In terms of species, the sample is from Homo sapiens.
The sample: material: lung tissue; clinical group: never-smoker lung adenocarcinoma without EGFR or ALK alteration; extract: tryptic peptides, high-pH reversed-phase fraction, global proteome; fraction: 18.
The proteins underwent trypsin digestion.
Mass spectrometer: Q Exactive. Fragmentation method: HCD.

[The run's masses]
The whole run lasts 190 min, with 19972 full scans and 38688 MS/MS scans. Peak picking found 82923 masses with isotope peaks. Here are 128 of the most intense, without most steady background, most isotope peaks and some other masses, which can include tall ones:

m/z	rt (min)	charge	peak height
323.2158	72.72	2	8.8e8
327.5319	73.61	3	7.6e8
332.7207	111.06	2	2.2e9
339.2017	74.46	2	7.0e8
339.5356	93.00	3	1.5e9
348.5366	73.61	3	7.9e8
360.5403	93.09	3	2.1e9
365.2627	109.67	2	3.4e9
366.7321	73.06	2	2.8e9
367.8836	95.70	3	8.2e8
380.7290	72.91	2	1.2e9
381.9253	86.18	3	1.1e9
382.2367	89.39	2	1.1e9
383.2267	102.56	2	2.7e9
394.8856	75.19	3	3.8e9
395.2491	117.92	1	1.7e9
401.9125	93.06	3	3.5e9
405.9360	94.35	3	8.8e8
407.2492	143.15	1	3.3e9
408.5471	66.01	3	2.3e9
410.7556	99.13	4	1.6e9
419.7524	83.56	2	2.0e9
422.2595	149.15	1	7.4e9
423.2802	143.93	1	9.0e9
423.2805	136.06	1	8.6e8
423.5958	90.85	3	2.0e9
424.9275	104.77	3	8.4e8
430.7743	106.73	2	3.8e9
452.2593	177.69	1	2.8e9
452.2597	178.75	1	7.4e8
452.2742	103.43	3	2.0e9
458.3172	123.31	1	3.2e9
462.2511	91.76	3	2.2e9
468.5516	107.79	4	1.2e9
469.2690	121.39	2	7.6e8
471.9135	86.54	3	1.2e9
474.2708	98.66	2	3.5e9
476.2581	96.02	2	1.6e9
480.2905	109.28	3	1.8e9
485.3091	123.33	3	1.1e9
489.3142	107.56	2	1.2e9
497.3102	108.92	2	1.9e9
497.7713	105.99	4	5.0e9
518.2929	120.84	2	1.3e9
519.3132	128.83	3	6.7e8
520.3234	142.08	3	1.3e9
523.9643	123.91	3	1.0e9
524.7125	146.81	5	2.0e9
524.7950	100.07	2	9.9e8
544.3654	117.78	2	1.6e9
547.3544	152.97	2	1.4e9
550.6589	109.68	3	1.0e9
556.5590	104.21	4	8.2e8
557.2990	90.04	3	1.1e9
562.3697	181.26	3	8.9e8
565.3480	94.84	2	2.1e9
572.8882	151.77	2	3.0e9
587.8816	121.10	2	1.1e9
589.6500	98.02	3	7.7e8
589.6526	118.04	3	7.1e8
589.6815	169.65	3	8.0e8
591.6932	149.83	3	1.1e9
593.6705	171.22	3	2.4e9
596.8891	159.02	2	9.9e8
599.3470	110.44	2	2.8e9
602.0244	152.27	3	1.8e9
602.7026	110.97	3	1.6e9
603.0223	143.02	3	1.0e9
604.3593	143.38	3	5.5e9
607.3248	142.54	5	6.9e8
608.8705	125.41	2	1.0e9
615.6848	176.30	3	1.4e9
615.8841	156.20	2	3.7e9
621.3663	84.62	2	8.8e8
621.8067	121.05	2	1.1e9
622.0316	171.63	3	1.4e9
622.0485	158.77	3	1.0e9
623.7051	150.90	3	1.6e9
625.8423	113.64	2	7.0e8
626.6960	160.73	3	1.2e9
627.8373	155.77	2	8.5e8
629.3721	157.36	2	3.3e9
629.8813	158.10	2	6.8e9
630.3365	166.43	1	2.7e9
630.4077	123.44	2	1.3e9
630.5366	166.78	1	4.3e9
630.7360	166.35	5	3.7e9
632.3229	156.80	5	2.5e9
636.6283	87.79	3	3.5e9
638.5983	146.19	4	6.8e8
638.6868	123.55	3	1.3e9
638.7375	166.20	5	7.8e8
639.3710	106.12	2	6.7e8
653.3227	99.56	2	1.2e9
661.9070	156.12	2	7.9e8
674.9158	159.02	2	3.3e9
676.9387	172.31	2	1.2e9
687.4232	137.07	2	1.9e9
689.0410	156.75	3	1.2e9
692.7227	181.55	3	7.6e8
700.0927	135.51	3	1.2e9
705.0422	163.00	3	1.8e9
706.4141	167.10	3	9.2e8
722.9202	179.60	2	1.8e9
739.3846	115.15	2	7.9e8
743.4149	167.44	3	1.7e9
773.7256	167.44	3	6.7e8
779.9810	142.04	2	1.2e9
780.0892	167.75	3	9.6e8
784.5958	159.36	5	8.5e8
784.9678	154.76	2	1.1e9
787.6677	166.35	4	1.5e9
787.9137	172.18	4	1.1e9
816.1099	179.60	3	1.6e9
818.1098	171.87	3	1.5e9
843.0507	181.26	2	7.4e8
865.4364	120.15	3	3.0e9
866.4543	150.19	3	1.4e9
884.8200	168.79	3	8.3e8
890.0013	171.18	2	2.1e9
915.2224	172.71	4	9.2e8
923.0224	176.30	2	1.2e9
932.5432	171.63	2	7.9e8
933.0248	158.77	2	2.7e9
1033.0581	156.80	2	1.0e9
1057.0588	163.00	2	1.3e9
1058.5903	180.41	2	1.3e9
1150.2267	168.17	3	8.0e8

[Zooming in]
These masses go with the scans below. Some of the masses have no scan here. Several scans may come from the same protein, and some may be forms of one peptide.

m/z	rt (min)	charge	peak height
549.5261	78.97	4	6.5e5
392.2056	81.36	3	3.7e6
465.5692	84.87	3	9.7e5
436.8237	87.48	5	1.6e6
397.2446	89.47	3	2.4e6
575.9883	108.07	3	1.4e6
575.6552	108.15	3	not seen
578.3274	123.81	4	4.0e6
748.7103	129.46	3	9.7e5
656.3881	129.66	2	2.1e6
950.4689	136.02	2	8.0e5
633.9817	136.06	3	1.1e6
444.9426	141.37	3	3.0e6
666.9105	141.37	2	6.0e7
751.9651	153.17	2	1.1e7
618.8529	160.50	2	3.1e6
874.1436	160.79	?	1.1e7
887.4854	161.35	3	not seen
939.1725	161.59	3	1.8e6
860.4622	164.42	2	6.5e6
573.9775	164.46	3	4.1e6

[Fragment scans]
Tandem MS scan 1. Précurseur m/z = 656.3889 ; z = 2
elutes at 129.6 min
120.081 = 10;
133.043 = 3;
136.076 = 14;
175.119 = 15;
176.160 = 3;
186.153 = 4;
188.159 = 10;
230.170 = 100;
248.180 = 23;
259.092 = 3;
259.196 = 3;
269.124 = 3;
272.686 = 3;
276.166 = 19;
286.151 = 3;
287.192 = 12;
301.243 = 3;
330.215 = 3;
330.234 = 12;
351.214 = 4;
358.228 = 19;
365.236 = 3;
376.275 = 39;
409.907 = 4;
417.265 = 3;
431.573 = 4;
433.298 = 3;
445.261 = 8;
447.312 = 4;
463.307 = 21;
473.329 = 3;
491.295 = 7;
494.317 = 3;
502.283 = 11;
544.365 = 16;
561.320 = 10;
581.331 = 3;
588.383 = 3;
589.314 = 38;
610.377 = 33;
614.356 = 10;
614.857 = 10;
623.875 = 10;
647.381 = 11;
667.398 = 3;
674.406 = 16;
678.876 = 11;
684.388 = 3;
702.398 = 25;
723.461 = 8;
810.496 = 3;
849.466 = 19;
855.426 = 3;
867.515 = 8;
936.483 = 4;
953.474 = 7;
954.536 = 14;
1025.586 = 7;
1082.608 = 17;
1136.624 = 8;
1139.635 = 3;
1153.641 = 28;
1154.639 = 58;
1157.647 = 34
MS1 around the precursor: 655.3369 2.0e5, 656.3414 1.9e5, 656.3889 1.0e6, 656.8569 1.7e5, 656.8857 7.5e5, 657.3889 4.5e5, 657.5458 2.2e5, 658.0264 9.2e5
Annotated peaks: {"immonium F": 120.081, "cleaved tag": 230.170, "a1": 259.196, "b1": 287.192, "a2": 330.234, "b2": 358.228, "y1": 376.275, "a3": 417.265, "b3": 445.261, "y2": 463.307, "b4": 502.283, "a5": 561.320, "b5": 589.314, "y3": 610.377, "precursor-H2O++": 647.381, "a6": 674.406, "b6-H2O": 684.388, "b6": 702.398, "y4": 723.461, "y5": 810.496, "b7": 849.466, "y6": 867.515, "y8": 1025.586}
Candidate: (+229.16)-GASGSIFSK(+229.16) (99%)

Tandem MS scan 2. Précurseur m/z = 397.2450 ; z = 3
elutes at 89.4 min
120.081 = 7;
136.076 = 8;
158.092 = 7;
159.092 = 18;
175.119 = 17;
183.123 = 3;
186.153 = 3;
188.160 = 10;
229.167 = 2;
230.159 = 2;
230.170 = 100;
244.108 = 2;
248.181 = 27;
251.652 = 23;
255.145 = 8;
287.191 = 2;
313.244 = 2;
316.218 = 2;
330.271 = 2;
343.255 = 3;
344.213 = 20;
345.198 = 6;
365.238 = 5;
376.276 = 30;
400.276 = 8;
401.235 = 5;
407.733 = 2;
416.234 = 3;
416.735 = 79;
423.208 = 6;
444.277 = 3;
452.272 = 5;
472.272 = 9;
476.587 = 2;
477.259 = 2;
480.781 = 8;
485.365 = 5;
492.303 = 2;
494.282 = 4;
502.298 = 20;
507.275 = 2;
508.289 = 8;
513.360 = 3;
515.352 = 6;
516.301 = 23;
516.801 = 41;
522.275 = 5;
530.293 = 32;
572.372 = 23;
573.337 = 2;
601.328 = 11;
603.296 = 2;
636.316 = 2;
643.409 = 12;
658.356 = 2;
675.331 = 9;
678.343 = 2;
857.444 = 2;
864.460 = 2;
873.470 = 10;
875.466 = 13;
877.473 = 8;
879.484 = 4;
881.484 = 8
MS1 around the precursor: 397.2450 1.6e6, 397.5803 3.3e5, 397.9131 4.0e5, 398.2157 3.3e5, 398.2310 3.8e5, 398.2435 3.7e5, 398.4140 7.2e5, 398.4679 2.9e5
Annotated peaks: {"immonium W": 159.092, "cleaved tag": 230.170, "b1": 287.191, "a2": 316.218, "b2": 344.213, "y1": 376.276, "b6++": 407.733, "y6++": 452.272, "a3": 502.298, "y2-NH3": 515.352, "b3": 530.293, "y3-NH3": 572.372, "a4": 573.337, "b4": 601.328, "y4-NH3": 643.409, "b5": 658.356}
Candidate: (+229.16)-GGWAGRK(+229.16) (80%)

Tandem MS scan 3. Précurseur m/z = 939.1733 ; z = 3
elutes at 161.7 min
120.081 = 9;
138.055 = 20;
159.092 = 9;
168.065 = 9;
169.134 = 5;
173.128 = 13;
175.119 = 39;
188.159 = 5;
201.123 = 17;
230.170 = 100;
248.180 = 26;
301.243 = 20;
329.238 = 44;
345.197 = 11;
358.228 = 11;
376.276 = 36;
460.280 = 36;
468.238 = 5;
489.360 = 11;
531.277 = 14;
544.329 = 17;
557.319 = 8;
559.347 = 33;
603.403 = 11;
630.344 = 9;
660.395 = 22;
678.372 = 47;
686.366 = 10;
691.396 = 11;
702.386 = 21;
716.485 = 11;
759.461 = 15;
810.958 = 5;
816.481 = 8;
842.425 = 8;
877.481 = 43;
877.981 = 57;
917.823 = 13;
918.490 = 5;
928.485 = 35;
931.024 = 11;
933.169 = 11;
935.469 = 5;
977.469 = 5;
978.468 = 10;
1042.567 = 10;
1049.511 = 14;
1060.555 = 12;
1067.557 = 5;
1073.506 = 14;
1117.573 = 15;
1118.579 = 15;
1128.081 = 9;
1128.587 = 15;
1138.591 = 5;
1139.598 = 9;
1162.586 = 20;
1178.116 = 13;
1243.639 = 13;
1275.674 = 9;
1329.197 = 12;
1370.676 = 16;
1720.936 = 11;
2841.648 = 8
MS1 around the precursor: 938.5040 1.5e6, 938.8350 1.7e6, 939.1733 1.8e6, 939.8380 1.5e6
Annotated peaks: {"y1": 175.119, "cleaved tag": 230.170, "a1": 301.243, "b1": 329.238, "b2": 460.280, "b3": 559.347, "b4": 660.395, "y12++": 678.372, "y6": 702.386, "b5": 759.461, "b6": 816.481, "y16++": 877.481, "y16++ M+1": 877.981, "y8": 928.485, "b8": 1060.555, "y9-NH3": 1067.557, "b9": 1117.573, "b9 M+1": 1118.579, "y21++": 1128.081, "y21++ M+1": 1128.587, "y10-NH3": 1138.591, "y10-NH3 M+1": 1139.598, "b22-H2O++": 1275.674}
Candidate: (+229.16)-VMVTVGEDGLLDTVARPESLQQAR at M+2 (99%)

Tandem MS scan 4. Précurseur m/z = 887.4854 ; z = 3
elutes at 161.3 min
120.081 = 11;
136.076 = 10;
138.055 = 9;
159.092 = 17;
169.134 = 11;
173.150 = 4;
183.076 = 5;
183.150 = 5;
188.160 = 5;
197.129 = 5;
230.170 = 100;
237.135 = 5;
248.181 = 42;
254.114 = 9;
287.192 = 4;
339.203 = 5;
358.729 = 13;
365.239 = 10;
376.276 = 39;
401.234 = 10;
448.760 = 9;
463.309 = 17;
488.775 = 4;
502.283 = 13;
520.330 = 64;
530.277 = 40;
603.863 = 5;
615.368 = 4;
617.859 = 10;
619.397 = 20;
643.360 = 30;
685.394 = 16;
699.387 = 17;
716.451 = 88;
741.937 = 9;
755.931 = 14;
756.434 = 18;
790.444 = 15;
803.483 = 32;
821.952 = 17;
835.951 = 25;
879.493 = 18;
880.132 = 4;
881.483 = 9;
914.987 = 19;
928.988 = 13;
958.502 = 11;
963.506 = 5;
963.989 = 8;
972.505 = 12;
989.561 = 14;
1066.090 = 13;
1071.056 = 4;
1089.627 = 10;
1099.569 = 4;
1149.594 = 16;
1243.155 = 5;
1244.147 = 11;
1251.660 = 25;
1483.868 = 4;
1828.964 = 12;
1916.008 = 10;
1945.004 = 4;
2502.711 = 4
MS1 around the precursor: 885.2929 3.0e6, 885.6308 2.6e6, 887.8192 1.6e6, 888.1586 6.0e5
Annotated peaks: {"immonium Y": 136.076, "immonium W": 159.092, "internal PV-CO": 169.134, "internal PV": 197.129, "cleaved tag": 230.170, "b1": 287.192, "internal PIQ": 339.203, "y5++": 358.729, "y1": 376.276, "b2": 401.234, "b6++": 448.760, "y2": 463.309, "b7-NH3++": 488.775, "a3": 502.283, "y3": 520.330, "b3": 530.277, "a4": 615.368, "b9++": 617.859, "y4": 619.397, "b4": 643.360, "b10++": 699.387, "y5": 716.451, "b11++": 755.931, "b11++ M+1": 756.434, "y6": 803.483, "b12++": 835.951, "b6-NH3": 879.493, "precursor-NH3+++": 881.483, "b13++": 928.988, "b14-H2O++": 963.506, "b14-NH3++": 963.989, "b14++": 972.505, "y7": 989.561, "b8-NH3": 1089.627, "y8": 1149.594}
Candidate: (+229.16)-GNELPRPIQYLC(+57.02)WSPVGSK(+229.16) at M+1 (99%)

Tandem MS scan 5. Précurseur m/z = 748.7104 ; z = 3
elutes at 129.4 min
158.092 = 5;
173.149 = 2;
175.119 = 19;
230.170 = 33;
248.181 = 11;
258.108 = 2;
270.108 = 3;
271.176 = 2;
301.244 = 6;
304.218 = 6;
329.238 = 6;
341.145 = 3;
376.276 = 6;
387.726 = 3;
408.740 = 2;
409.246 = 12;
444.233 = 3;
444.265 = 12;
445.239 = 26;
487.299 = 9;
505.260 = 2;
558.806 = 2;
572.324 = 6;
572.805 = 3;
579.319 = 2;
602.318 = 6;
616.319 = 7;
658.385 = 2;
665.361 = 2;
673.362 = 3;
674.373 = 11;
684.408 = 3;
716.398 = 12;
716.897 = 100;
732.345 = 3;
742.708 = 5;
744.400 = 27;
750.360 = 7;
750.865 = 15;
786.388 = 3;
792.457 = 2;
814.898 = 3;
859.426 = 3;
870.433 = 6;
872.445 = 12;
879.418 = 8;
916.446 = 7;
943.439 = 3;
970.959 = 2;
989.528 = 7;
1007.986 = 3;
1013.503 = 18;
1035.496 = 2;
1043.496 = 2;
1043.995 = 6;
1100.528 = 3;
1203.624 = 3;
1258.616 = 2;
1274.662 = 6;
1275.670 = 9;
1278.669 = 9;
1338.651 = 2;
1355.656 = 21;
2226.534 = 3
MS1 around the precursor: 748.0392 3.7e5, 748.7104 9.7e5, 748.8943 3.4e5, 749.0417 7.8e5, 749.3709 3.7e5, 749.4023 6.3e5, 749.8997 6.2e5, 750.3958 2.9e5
Annotated peaks: {"y1-NH3": 158.092, "y1": 175.119, "cleaved tag": 230.170, "internal EQ": 258.108, "internal PGD": 270.108, "y2-NH3": 271.176, "internal PGDA": 341.145, "b4++": 387.726, "b5++": 445.239, "y4": 487.299, "b2": 505.260, "b8++": 572.805, "b9++": 616.319, "y6": 673.362, "precursor-H2O+++": 742.708, "y7": 744.400, "b12++": 750.865, "b13++": 786.388, "b14++": 814.898, "y8": 859.426, "y17++": 870.433, "b5-NH3": 872.445, "b15++": 879.418, "y9": 916.446, "b16++": 943.439, "y18-NH3++": 970.959, "y10": 1013.503, "b18++": 1035.496, "y11": 1100.528, "y13": 1258.616, "y14": 1355.656}
Candidate: (+229.16)-GW(+31.99)LRDPSASPGDAGEQAIR (90%)

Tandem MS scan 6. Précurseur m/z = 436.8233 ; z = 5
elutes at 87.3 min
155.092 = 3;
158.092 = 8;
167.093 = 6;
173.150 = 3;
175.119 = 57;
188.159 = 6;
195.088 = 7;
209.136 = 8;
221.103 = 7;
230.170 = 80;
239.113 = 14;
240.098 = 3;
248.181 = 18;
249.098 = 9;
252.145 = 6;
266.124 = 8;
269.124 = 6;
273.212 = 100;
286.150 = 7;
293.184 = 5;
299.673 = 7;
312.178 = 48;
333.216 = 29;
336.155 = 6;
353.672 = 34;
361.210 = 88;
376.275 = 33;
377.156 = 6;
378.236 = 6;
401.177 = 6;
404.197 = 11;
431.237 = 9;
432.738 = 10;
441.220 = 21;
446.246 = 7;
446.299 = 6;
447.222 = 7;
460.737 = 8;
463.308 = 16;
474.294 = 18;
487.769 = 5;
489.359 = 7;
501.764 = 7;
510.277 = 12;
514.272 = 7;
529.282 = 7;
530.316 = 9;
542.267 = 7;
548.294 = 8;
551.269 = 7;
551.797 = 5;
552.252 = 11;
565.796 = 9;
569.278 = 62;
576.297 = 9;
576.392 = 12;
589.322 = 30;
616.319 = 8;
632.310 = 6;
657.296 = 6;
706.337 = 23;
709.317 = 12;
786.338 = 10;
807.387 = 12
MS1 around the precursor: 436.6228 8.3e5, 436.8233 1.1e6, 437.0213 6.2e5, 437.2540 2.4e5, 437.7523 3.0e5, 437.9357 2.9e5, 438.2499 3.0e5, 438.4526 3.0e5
Annotated peaks: {"y1-NH3": 158.092, "y1": 175.119, "internal TH-H2O": 221.103, "cleaved tag": 230.170, "internal TH": 239.113, "internal HQ": 266.124, "internal ER": 286.150, "y2": 312.178, "a1": 333.216, "y5++": 353.672, "b1": 361.210, "internal DER": 401.177, "y6++": 404.197, "y3": 441.220, "a2": 446.299, "y7++": 460.737, "b2": 474.294, "b6++": 501.764, "internal ERQQ": 542.267, "y4-H2O": 551.269, "y4-NH3": 552.252, "b7++": 565.796, "y4": 569.278, "b3": 589.322, "y5": 706.337, "y6": 807.387}
Candidate: (+229.16)-MIDERQQELTHQEHR at M+1 (99%)

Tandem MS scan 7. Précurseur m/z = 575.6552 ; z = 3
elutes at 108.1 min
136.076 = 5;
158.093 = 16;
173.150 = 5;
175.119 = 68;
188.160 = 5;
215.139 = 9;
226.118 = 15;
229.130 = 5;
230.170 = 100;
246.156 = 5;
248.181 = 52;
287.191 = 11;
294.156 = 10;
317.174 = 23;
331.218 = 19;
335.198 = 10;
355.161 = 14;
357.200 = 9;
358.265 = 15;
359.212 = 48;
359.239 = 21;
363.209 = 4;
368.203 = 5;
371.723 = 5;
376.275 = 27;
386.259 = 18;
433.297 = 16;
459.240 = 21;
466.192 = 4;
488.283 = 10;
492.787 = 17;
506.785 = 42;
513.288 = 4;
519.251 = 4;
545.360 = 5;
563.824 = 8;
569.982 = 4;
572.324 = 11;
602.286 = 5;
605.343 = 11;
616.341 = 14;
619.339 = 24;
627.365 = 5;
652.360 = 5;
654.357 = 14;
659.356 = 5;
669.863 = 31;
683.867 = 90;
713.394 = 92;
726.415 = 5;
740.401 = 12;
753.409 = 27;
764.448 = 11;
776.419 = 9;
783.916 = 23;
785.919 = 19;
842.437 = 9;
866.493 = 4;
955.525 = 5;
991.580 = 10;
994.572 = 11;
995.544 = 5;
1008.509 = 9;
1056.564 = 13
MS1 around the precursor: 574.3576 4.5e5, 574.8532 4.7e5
Annotated peaks: {"y1-NH3": 158.093, "y1": 175.119, "internal TL": 215.139, "internal PQ": 226.118, "y2-NH3": 229.130, "cleaved tag": 230.170, "y2": 246.156, "a1": 331.218, "b4++": 335.198, "internal EPQ": 355.161, "y6++": 357.200, "b1": 359.212, "y3": 359.239, "y4": 488.283, "b7++": 506.785, "b3": 513.288, "precursor-NH3+++": 569.982, "y5": 616.341, "b9++": 619.339, "b4-NH3": 652.360, "internal PGRTLE": 654.357, "b10++": 683.867, "y6": 713.394, "b11++": 740.401, "b5-NH3": 753.409, "y7": 842.437, "b6-NH3": 866.493, "y8": 955.525, "b7-NH3": 995.544, "y9": 1056.564}
Candidate: (+229.16)-EPGRTLEPQELAR (99%)

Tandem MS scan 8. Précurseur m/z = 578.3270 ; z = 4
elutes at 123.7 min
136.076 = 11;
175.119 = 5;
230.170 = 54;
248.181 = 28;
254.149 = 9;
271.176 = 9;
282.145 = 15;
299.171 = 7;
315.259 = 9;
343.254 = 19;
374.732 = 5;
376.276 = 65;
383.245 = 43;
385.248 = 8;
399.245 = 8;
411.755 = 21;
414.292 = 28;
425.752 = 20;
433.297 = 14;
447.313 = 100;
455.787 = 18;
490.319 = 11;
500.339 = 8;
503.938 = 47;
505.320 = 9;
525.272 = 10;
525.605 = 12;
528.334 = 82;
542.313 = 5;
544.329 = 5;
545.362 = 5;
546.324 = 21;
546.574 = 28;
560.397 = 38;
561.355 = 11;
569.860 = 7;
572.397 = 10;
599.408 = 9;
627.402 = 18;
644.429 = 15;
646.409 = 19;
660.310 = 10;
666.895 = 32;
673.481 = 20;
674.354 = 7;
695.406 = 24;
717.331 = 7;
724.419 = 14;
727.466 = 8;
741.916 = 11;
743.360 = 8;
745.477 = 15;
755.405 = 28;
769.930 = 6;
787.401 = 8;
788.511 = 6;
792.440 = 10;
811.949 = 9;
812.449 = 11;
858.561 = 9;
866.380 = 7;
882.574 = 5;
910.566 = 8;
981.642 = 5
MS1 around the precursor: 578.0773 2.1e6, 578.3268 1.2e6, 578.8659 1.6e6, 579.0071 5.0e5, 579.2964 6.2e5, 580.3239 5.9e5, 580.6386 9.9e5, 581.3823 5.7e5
Annotated peaks: {"immonium Y": 136.076, "cleaved tag": 230.170, "a1": 315.259, "b1": 343.254, "y1": 376.276, "b2": 414.292, "y2": 447.313, "a3": 500.339, "b3": 528.334, "y3": 560.397, "a4": 599.408, "b4": 627.402, "internal PYRQD": 660.310, "y9++": 666.895, "y4": 673.481, "y10++": 695.406, "y5": 788.511}
Candidate: (+229.16)-LANVM(+15.99)M(+15.99)GPYRQDLLAK(+229.16) (90%)

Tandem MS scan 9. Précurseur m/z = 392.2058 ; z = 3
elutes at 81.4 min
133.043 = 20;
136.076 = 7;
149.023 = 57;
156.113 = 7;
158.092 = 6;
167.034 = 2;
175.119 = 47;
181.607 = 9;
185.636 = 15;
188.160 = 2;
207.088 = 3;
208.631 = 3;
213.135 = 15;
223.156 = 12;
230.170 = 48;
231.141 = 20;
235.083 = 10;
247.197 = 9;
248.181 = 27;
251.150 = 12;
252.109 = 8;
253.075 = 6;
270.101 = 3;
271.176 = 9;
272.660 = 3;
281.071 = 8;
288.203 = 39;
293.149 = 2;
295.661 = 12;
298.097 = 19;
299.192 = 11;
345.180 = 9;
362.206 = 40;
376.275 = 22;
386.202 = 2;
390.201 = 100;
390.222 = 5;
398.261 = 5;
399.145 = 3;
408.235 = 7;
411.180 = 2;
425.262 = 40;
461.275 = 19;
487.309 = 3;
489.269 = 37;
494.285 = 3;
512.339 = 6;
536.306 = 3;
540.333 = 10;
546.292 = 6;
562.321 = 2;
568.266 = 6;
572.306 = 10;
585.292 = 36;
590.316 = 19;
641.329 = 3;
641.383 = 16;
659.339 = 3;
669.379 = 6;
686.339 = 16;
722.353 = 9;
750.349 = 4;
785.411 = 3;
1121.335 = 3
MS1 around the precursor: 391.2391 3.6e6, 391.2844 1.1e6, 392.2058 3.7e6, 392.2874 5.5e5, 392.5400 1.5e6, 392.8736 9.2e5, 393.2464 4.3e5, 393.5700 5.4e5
Annotated peaks: {"immonium C(cam)": 133.043, "y1-NH3": 158.092, "y1": 175.119, "y3++": 213.135, "internal HL-CO": 223.156, "cleaved tag": 230.170, "internal HL": 251.150, "internal C(+57.02)H-CO": 270.101, "y2-NH3": 271.176, "y2": 288.203, "y4++": 293.149, "internal C(+57.02)H": 298.097, "a1": 362.206, "precursor-H2O+++": 386.202, "b1": 390.201, "internal TC(+57.02)H": 399.145, "y3-NH3": 408.235, "internal C(+57.02)HL": 411.180, "y3": 425.262, "a2": 461.275, "b2": 489.269, "a3": 562.321, "y4-NH3": 568.266, "b3-H2O": 572.306, "y4": 585.292, "b3": 590.316, "y5": 686.339, "a4": 722.353, "b4": 750.349, "y6": 785.411}
Candidate: (+229.16)-C(+57.02)VTC(+57.02)HLR (99%)

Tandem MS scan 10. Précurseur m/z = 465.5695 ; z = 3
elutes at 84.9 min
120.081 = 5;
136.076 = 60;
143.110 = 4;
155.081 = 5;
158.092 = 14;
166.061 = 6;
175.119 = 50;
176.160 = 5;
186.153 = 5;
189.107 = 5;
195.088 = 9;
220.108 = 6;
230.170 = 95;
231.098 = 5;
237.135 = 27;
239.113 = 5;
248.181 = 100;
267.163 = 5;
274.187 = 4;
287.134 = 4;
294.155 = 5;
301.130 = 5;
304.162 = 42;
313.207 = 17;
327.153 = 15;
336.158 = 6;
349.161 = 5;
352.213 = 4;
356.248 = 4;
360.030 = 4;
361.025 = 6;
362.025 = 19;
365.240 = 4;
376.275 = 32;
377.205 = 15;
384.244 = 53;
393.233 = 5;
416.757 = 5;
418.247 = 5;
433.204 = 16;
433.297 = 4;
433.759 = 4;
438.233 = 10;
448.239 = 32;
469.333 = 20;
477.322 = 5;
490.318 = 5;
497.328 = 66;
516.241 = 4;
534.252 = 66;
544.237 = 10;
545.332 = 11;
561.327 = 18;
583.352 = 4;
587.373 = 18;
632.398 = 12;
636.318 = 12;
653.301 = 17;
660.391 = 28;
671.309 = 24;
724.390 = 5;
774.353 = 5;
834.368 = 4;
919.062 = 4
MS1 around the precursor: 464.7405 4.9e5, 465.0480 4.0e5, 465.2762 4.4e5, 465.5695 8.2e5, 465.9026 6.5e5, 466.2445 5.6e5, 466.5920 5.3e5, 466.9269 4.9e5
Annotated peaks: {"immonium Y": 136.076, "y1-NH3": 158.092, "y1": 175.119, "cleaved tag": 230.170, "y2-NH3": 287.134, "y2": 304.162, "y5-H2O++": 327.153, "y5++": 336.158, "b1": 377.205, "b2-CH4SO": 384.244, "y3": 433.204, "b2": 448.239, "b3-CH4SO": 497.328, "y4-H2O": 516.241, "y4": 534.252, "b3": 561.327, "y5-H2O": 653.301, "b4-CH4SO": 660.391, "y5": 671.309, "b4": 724.390, "y6": 834.368}
Candidate: (+229.16)-M(+15.99)ALYHTEER (99%)

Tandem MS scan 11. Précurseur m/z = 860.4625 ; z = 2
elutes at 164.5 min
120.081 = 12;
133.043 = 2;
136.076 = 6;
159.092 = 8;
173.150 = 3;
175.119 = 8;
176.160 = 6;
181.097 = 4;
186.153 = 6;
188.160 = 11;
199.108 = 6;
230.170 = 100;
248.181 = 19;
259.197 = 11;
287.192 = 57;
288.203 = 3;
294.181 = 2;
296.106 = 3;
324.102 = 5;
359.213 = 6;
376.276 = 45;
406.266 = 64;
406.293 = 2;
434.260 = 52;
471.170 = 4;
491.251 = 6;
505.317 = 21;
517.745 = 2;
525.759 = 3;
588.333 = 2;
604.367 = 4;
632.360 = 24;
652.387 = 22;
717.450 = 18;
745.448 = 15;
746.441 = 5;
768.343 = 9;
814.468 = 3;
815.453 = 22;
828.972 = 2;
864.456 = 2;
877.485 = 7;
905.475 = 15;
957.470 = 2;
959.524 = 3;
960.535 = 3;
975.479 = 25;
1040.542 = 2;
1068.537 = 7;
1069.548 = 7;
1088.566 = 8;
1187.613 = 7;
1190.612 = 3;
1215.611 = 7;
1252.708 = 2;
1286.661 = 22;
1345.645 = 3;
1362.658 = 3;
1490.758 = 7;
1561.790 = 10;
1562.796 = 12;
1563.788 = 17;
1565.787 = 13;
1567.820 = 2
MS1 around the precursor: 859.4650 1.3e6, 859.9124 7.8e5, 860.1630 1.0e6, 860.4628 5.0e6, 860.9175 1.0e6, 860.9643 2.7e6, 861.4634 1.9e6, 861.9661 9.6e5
Annotated peaks: {"immonium F": 120.081, "immonium C(cam)": 133.043, "immonium Y": 136.076, "internal PT-H2O": 181.097, "internal PT": 199.108, "cleaved tag": 230.170, "a1": 259.197, "b1": 287.192, "internal C(+57.02)Y-CO": 296.106, "internal C(+57.02)Y": 324.102, "y1": 376.276, "a2": 406.266, "b2": 434.260, "internal C(+57.02)YF": 471.170, "y2": 505.317, "a4": 604.367, "b4": 632.360, "y3": 652.387, "a5": 717.450, "b5": 745.448, "y4": 815.453, "a6": 877.485, "b6": 905.475, "y5-H2O": 957.470, "y5": 975.479, "a7": 1040.542, "b7": 1068.537, "b7 M+1": 1069.548, "y6": 1088.566, "a8": 1187.613, "b8": 1215.611, "y8": 1286.661}
Candidate: (+229.16)-GFPTIC(+57.02)YFEK(+229.16) (99%)

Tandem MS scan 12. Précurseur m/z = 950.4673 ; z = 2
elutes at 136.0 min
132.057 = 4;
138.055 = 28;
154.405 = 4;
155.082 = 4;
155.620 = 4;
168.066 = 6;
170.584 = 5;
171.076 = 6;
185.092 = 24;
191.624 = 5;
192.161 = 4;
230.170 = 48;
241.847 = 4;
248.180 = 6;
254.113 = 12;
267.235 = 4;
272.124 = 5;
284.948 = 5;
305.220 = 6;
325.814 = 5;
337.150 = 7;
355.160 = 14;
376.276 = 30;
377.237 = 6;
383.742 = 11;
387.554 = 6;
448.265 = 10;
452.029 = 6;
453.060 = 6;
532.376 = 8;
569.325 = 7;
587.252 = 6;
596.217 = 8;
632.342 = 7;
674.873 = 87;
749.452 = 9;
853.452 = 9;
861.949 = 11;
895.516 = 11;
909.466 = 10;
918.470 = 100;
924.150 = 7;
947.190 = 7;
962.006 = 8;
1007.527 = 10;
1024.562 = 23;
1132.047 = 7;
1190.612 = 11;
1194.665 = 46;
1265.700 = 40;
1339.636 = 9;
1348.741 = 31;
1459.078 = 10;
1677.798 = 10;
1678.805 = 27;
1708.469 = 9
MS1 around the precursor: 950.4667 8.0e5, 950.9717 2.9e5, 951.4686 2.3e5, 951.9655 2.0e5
Annotated peaks: {"b2": 185.092, "cleaved tag": 230.170, "b3-H2O": 254.113, "b3": 272.124, "b4-H2O": 355.160, "y1": 376.276, "y2": 532.376, "y7++": 569.325, "y4-NH3": 749.452, "y5": 895.516, "precursor-CH4SO++": 918.470, "y6-NH3": 1007.527, "y6": 1024.562, "y8": 1194.665, "y9": 1265.700, "y10-CH4SO": 1348.741}
Candidate: (+42.01)-AASTDM(+15.99)AGLEESFRK(+229.16) (99%)

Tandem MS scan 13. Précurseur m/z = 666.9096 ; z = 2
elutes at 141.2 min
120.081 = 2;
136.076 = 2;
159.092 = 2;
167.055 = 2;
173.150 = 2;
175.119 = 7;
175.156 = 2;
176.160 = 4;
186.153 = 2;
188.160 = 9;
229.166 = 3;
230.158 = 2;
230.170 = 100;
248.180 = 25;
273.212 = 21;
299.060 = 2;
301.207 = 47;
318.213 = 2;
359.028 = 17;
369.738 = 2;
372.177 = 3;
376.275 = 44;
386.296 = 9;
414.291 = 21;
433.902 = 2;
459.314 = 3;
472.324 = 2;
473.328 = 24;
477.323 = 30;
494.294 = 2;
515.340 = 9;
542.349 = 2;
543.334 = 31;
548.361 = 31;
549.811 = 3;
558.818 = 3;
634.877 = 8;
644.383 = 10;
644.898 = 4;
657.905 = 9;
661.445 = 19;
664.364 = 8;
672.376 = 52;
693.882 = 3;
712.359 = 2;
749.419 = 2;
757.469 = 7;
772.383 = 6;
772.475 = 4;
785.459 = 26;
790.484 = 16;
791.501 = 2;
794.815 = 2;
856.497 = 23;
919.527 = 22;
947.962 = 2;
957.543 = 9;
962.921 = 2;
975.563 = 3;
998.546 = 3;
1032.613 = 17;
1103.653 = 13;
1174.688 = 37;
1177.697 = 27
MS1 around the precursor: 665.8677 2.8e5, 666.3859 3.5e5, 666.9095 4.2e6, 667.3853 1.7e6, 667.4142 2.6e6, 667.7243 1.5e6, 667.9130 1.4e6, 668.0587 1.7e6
Annotated peaks: {"cleaved tag": 230.170, "a1": 273.212, "b1": 301.207, "internal LEE": 372.177, "y1": 376.275, "a2": 386.296, "b2": 414.291, "y2-H2O": 459.314, "y2": 477.323, "a3": 515.340, "b3": 543.334, "y3": 548.361, "a4": 644.383, "precursor-H2O++": 657.905, "y4": 661.445, "b4": 672.376, "a5": 757.469, "y5-H2O": 772.475, "b5": 785.459, "y5": 790.484, "b6": 856.497, "y6": 919.527, "b7": 957.543, "y7": 1032.613}
Candidate: (+229.16)-ALEELATK(+229.16) (99%)

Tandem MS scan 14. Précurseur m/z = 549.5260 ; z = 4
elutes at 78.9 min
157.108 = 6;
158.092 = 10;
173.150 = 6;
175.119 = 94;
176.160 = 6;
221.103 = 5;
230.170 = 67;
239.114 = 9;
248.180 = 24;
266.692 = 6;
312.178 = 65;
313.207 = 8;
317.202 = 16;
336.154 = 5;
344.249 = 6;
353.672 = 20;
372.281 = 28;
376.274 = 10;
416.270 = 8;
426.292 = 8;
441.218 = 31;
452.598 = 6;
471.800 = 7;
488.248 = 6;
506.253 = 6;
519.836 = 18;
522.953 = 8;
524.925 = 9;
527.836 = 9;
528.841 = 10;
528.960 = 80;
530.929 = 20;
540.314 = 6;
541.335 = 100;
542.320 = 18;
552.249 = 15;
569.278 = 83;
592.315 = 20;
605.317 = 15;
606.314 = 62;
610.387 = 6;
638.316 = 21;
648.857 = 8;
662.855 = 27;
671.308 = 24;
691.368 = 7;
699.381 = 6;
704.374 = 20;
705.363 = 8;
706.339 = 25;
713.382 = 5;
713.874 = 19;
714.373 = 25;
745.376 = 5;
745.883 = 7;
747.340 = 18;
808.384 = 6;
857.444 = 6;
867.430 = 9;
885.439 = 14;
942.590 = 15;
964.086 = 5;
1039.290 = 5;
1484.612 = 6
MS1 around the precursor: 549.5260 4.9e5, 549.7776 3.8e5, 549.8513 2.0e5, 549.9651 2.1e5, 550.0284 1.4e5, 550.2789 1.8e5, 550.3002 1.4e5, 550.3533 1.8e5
Annotated peaks: {"y1-H2O": 157.108, "y1-NH3": 158.092, "y1": 175.119, "cleaved tag": 230.170, "y2": 312.178, "y5++": 353.672, "b2-CH4SO": 426.292, "y3": 441.218, "y12+++": 530.929, "y4-NH3": 552.249, "y4": 569.278, "b3": 605.317, "b8++": 638.316, "y5": 706.339, "b10++": 745.376, "b10++ M+1": 745.883}
Candidate: (+229.16)-M(+15.99)IDERQQELTHQEHR (99%)

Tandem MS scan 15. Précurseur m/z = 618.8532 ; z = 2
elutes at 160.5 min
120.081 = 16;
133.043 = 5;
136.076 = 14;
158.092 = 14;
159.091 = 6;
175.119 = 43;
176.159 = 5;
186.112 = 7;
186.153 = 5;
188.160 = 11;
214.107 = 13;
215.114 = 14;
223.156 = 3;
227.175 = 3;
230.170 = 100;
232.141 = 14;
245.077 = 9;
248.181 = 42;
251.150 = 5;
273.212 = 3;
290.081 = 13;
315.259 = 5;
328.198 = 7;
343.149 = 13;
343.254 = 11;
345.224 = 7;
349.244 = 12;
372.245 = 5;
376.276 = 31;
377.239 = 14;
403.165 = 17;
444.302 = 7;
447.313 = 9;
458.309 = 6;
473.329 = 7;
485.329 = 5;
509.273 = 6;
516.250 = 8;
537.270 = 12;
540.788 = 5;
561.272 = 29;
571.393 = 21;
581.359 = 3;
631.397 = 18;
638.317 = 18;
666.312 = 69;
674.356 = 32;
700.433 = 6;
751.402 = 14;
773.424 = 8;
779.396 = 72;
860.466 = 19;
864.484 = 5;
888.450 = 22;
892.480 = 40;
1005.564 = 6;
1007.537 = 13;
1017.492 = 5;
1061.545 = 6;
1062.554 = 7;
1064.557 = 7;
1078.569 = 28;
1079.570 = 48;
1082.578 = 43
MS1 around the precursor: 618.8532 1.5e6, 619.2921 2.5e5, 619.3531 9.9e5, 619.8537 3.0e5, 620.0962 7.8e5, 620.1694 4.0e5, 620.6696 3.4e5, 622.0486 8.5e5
Annotated peaks: {"immonium F": 120.081, "immonium C(cam)": 133.043, "y1-NH3": 158.092, "y1": 175.119, "y2-NH3": 215.114, "cleaved tag": 230.170, "y2": 232.141, "y3-NH3": 328.198, "y3": 345.224, "a1": 349.244, "b1": 377.239, "internal C(+57.02)EL": 403.165, "y4": 458.309, "a2": 509.273, "internal C(+57.02)ELL": 516.250, "b2": 537.270, "y5": 571.393, "a3": 638.317, "b3": 666.312, "y6": 700.433, "a4": 751.402, "b4": 779.396, "y7": 860.466, "a5": 864.484, "b5": 892.480, "b6": 1005.564}
Candidate: (+229.16)-FC(+57.02)ELLIGR (99%)

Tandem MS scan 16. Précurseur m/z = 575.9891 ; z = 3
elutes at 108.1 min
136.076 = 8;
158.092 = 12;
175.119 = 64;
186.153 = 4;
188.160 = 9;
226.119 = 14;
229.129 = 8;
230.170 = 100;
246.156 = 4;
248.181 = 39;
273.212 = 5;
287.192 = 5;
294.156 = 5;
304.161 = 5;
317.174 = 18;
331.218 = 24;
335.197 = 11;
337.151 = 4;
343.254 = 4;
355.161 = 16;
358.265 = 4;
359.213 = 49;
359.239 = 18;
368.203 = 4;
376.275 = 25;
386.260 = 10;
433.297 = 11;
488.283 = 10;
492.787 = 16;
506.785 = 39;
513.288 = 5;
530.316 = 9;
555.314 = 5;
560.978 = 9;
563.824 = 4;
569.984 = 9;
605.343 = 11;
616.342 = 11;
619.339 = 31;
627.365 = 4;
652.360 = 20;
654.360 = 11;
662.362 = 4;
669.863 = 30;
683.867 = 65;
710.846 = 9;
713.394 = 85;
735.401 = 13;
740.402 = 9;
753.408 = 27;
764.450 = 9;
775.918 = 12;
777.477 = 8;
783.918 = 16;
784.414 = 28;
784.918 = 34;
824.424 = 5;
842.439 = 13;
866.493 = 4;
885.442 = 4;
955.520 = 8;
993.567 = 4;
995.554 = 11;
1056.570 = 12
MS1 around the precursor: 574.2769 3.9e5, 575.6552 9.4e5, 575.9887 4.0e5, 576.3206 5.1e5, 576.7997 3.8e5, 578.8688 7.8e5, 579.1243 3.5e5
Annotated peaks: {"y1-NH3": 158.092, "y1": 175.119, "internal PQ": 226.119, "y2-NH3": 229.129, "cleaved tag": 230.170, "y2": 246.156, "a1": 331.218, "b4++": 335.197, "internal EPQ-H2O": 337.151, "internal EPQ": 355.161, "b1": 359.213, "y3": 359.239, "y4": 488.283, "b7++": 506.785, "b3": 513.288, "b8++": 555.314, "precursor-NH3+++": 569.984, "y5": 616.342, "b9++": 619.339, "b4-NH3": 652.360, "internal PGRTLE": 654.360, "b10++": 683.867, "y6": 713.394, "b11++": 740.402, "b5-NH3": 753.408, "b12++": 775.918, "y7-H2O": 824.424, "y7": 842.439, "b6-NH3": 866.493, "y8": 955.520, "y9": 1056.570}
Candidate: (+229.16)-EPGRTLEPQELAR at M+1 (99%)

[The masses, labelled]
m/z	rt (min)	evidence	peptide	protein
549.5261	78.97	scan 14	(+229.16)-M(+15.99)IDERQQELTHQEHR	VCL
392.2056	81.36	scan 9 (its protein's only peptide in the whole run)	(+229.16)-C(+57.02)VTC(+57.02)HLR	FAP (rests on one peptide)
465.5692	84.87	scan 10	(+229.16)-M(+15.99)ALYHTEER	PPA2
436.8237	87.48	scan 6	(+229.16)-MIDERQQELTHQEHR at M+1	VCL
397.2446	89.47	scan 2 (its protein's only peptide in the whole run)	(+229.16)-GGWAGRK(+229.16) (uncertain)	MRPL2, if the peptide is right (rests on one peptide)
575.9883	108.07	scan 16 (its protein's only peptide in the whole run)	(+229.16)-EPGRTLEPQELAR at M+1	ATXN2L (rests on one peptide)
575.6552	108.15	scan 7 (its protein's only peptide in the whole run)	(+229.16)-EPGRTLEPQELAR	ATXN2L (rests on one peptide)
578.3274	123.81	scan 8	(+229.16)-LANVM(+15.99)M(+15.99)GPYRQDLLAK(+229.16)	VCL
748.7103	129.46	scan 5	(+229.16)-GW(+31.99)LRDPSASPGDAGEQAIR	VCL
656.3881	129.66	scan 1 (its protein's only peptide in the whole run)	(+229.16)-GASGSIFSK(+229.16)	MARK2 (rests on one peptide)
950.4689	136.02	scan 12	(+42.01)-AASTDM(+15.99)AGLEESFRK(+229.16)	TPPP3
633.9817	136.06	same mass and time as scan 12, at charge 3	(+42.01)-AASTDM(+15.99)AGLEESFRK(+229.16)	TPPP3
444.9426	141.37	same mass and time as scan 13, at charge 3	(+229.16)-ALEELATK(+229.16)	TPPP3
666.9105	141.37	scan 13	(+229.16)-ALEELATK(+229.16)	TPPP3
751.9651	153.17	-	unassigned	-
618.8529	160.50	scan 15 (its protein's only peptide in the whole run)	(+229.16)-FC(+57.02)ELLIGR	ANKRD17 (rests on one peptide)
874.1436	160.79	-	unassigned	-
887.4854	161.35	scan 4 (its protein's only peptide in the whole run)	(+229.16)-GNELPRPIQYLC(+57.02)WSPVGSK(+229.16) at M+1	FAP (rests on one peptide)
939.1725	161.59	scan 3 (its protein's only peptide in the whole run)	(+229.16)-VMVTVGEDGLLDTVARPESLQQAR at M+2	HELZ2 (rests on one peptide)
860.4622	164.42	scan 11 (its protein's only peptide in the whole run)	(+229.16)-GFPTIC(+57.02)YFEK(+229.16)	PDIA5 (rests on one peptide)
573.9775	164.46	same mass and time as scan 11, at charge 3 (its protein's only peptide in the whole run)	(+229.16)-GFPTIC(+57.02)YFEK(+229.16)	PDIA5 (rests on one peptide)

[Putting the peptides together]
- Scans 4 and 9: 2 peptides of Prolyl endopeptidase FAP (FAP, Q12884). These scans cover residues 143-161 and 438-444 of its 760 residues.
- Scans 5, 6, 8 and 14: 3 peptides of Vinculin (VCL, P18206). These scans cover residues 174-188, 282-300 and 529-544 of its 1134 residues.
- Scans 12 and 13: 2 peptides of Tubulin polymerization-promoting protein family member 3 (TPPP3, Q9BW30). These scans cover residues 2-16 and 78-85 of its 176 residues.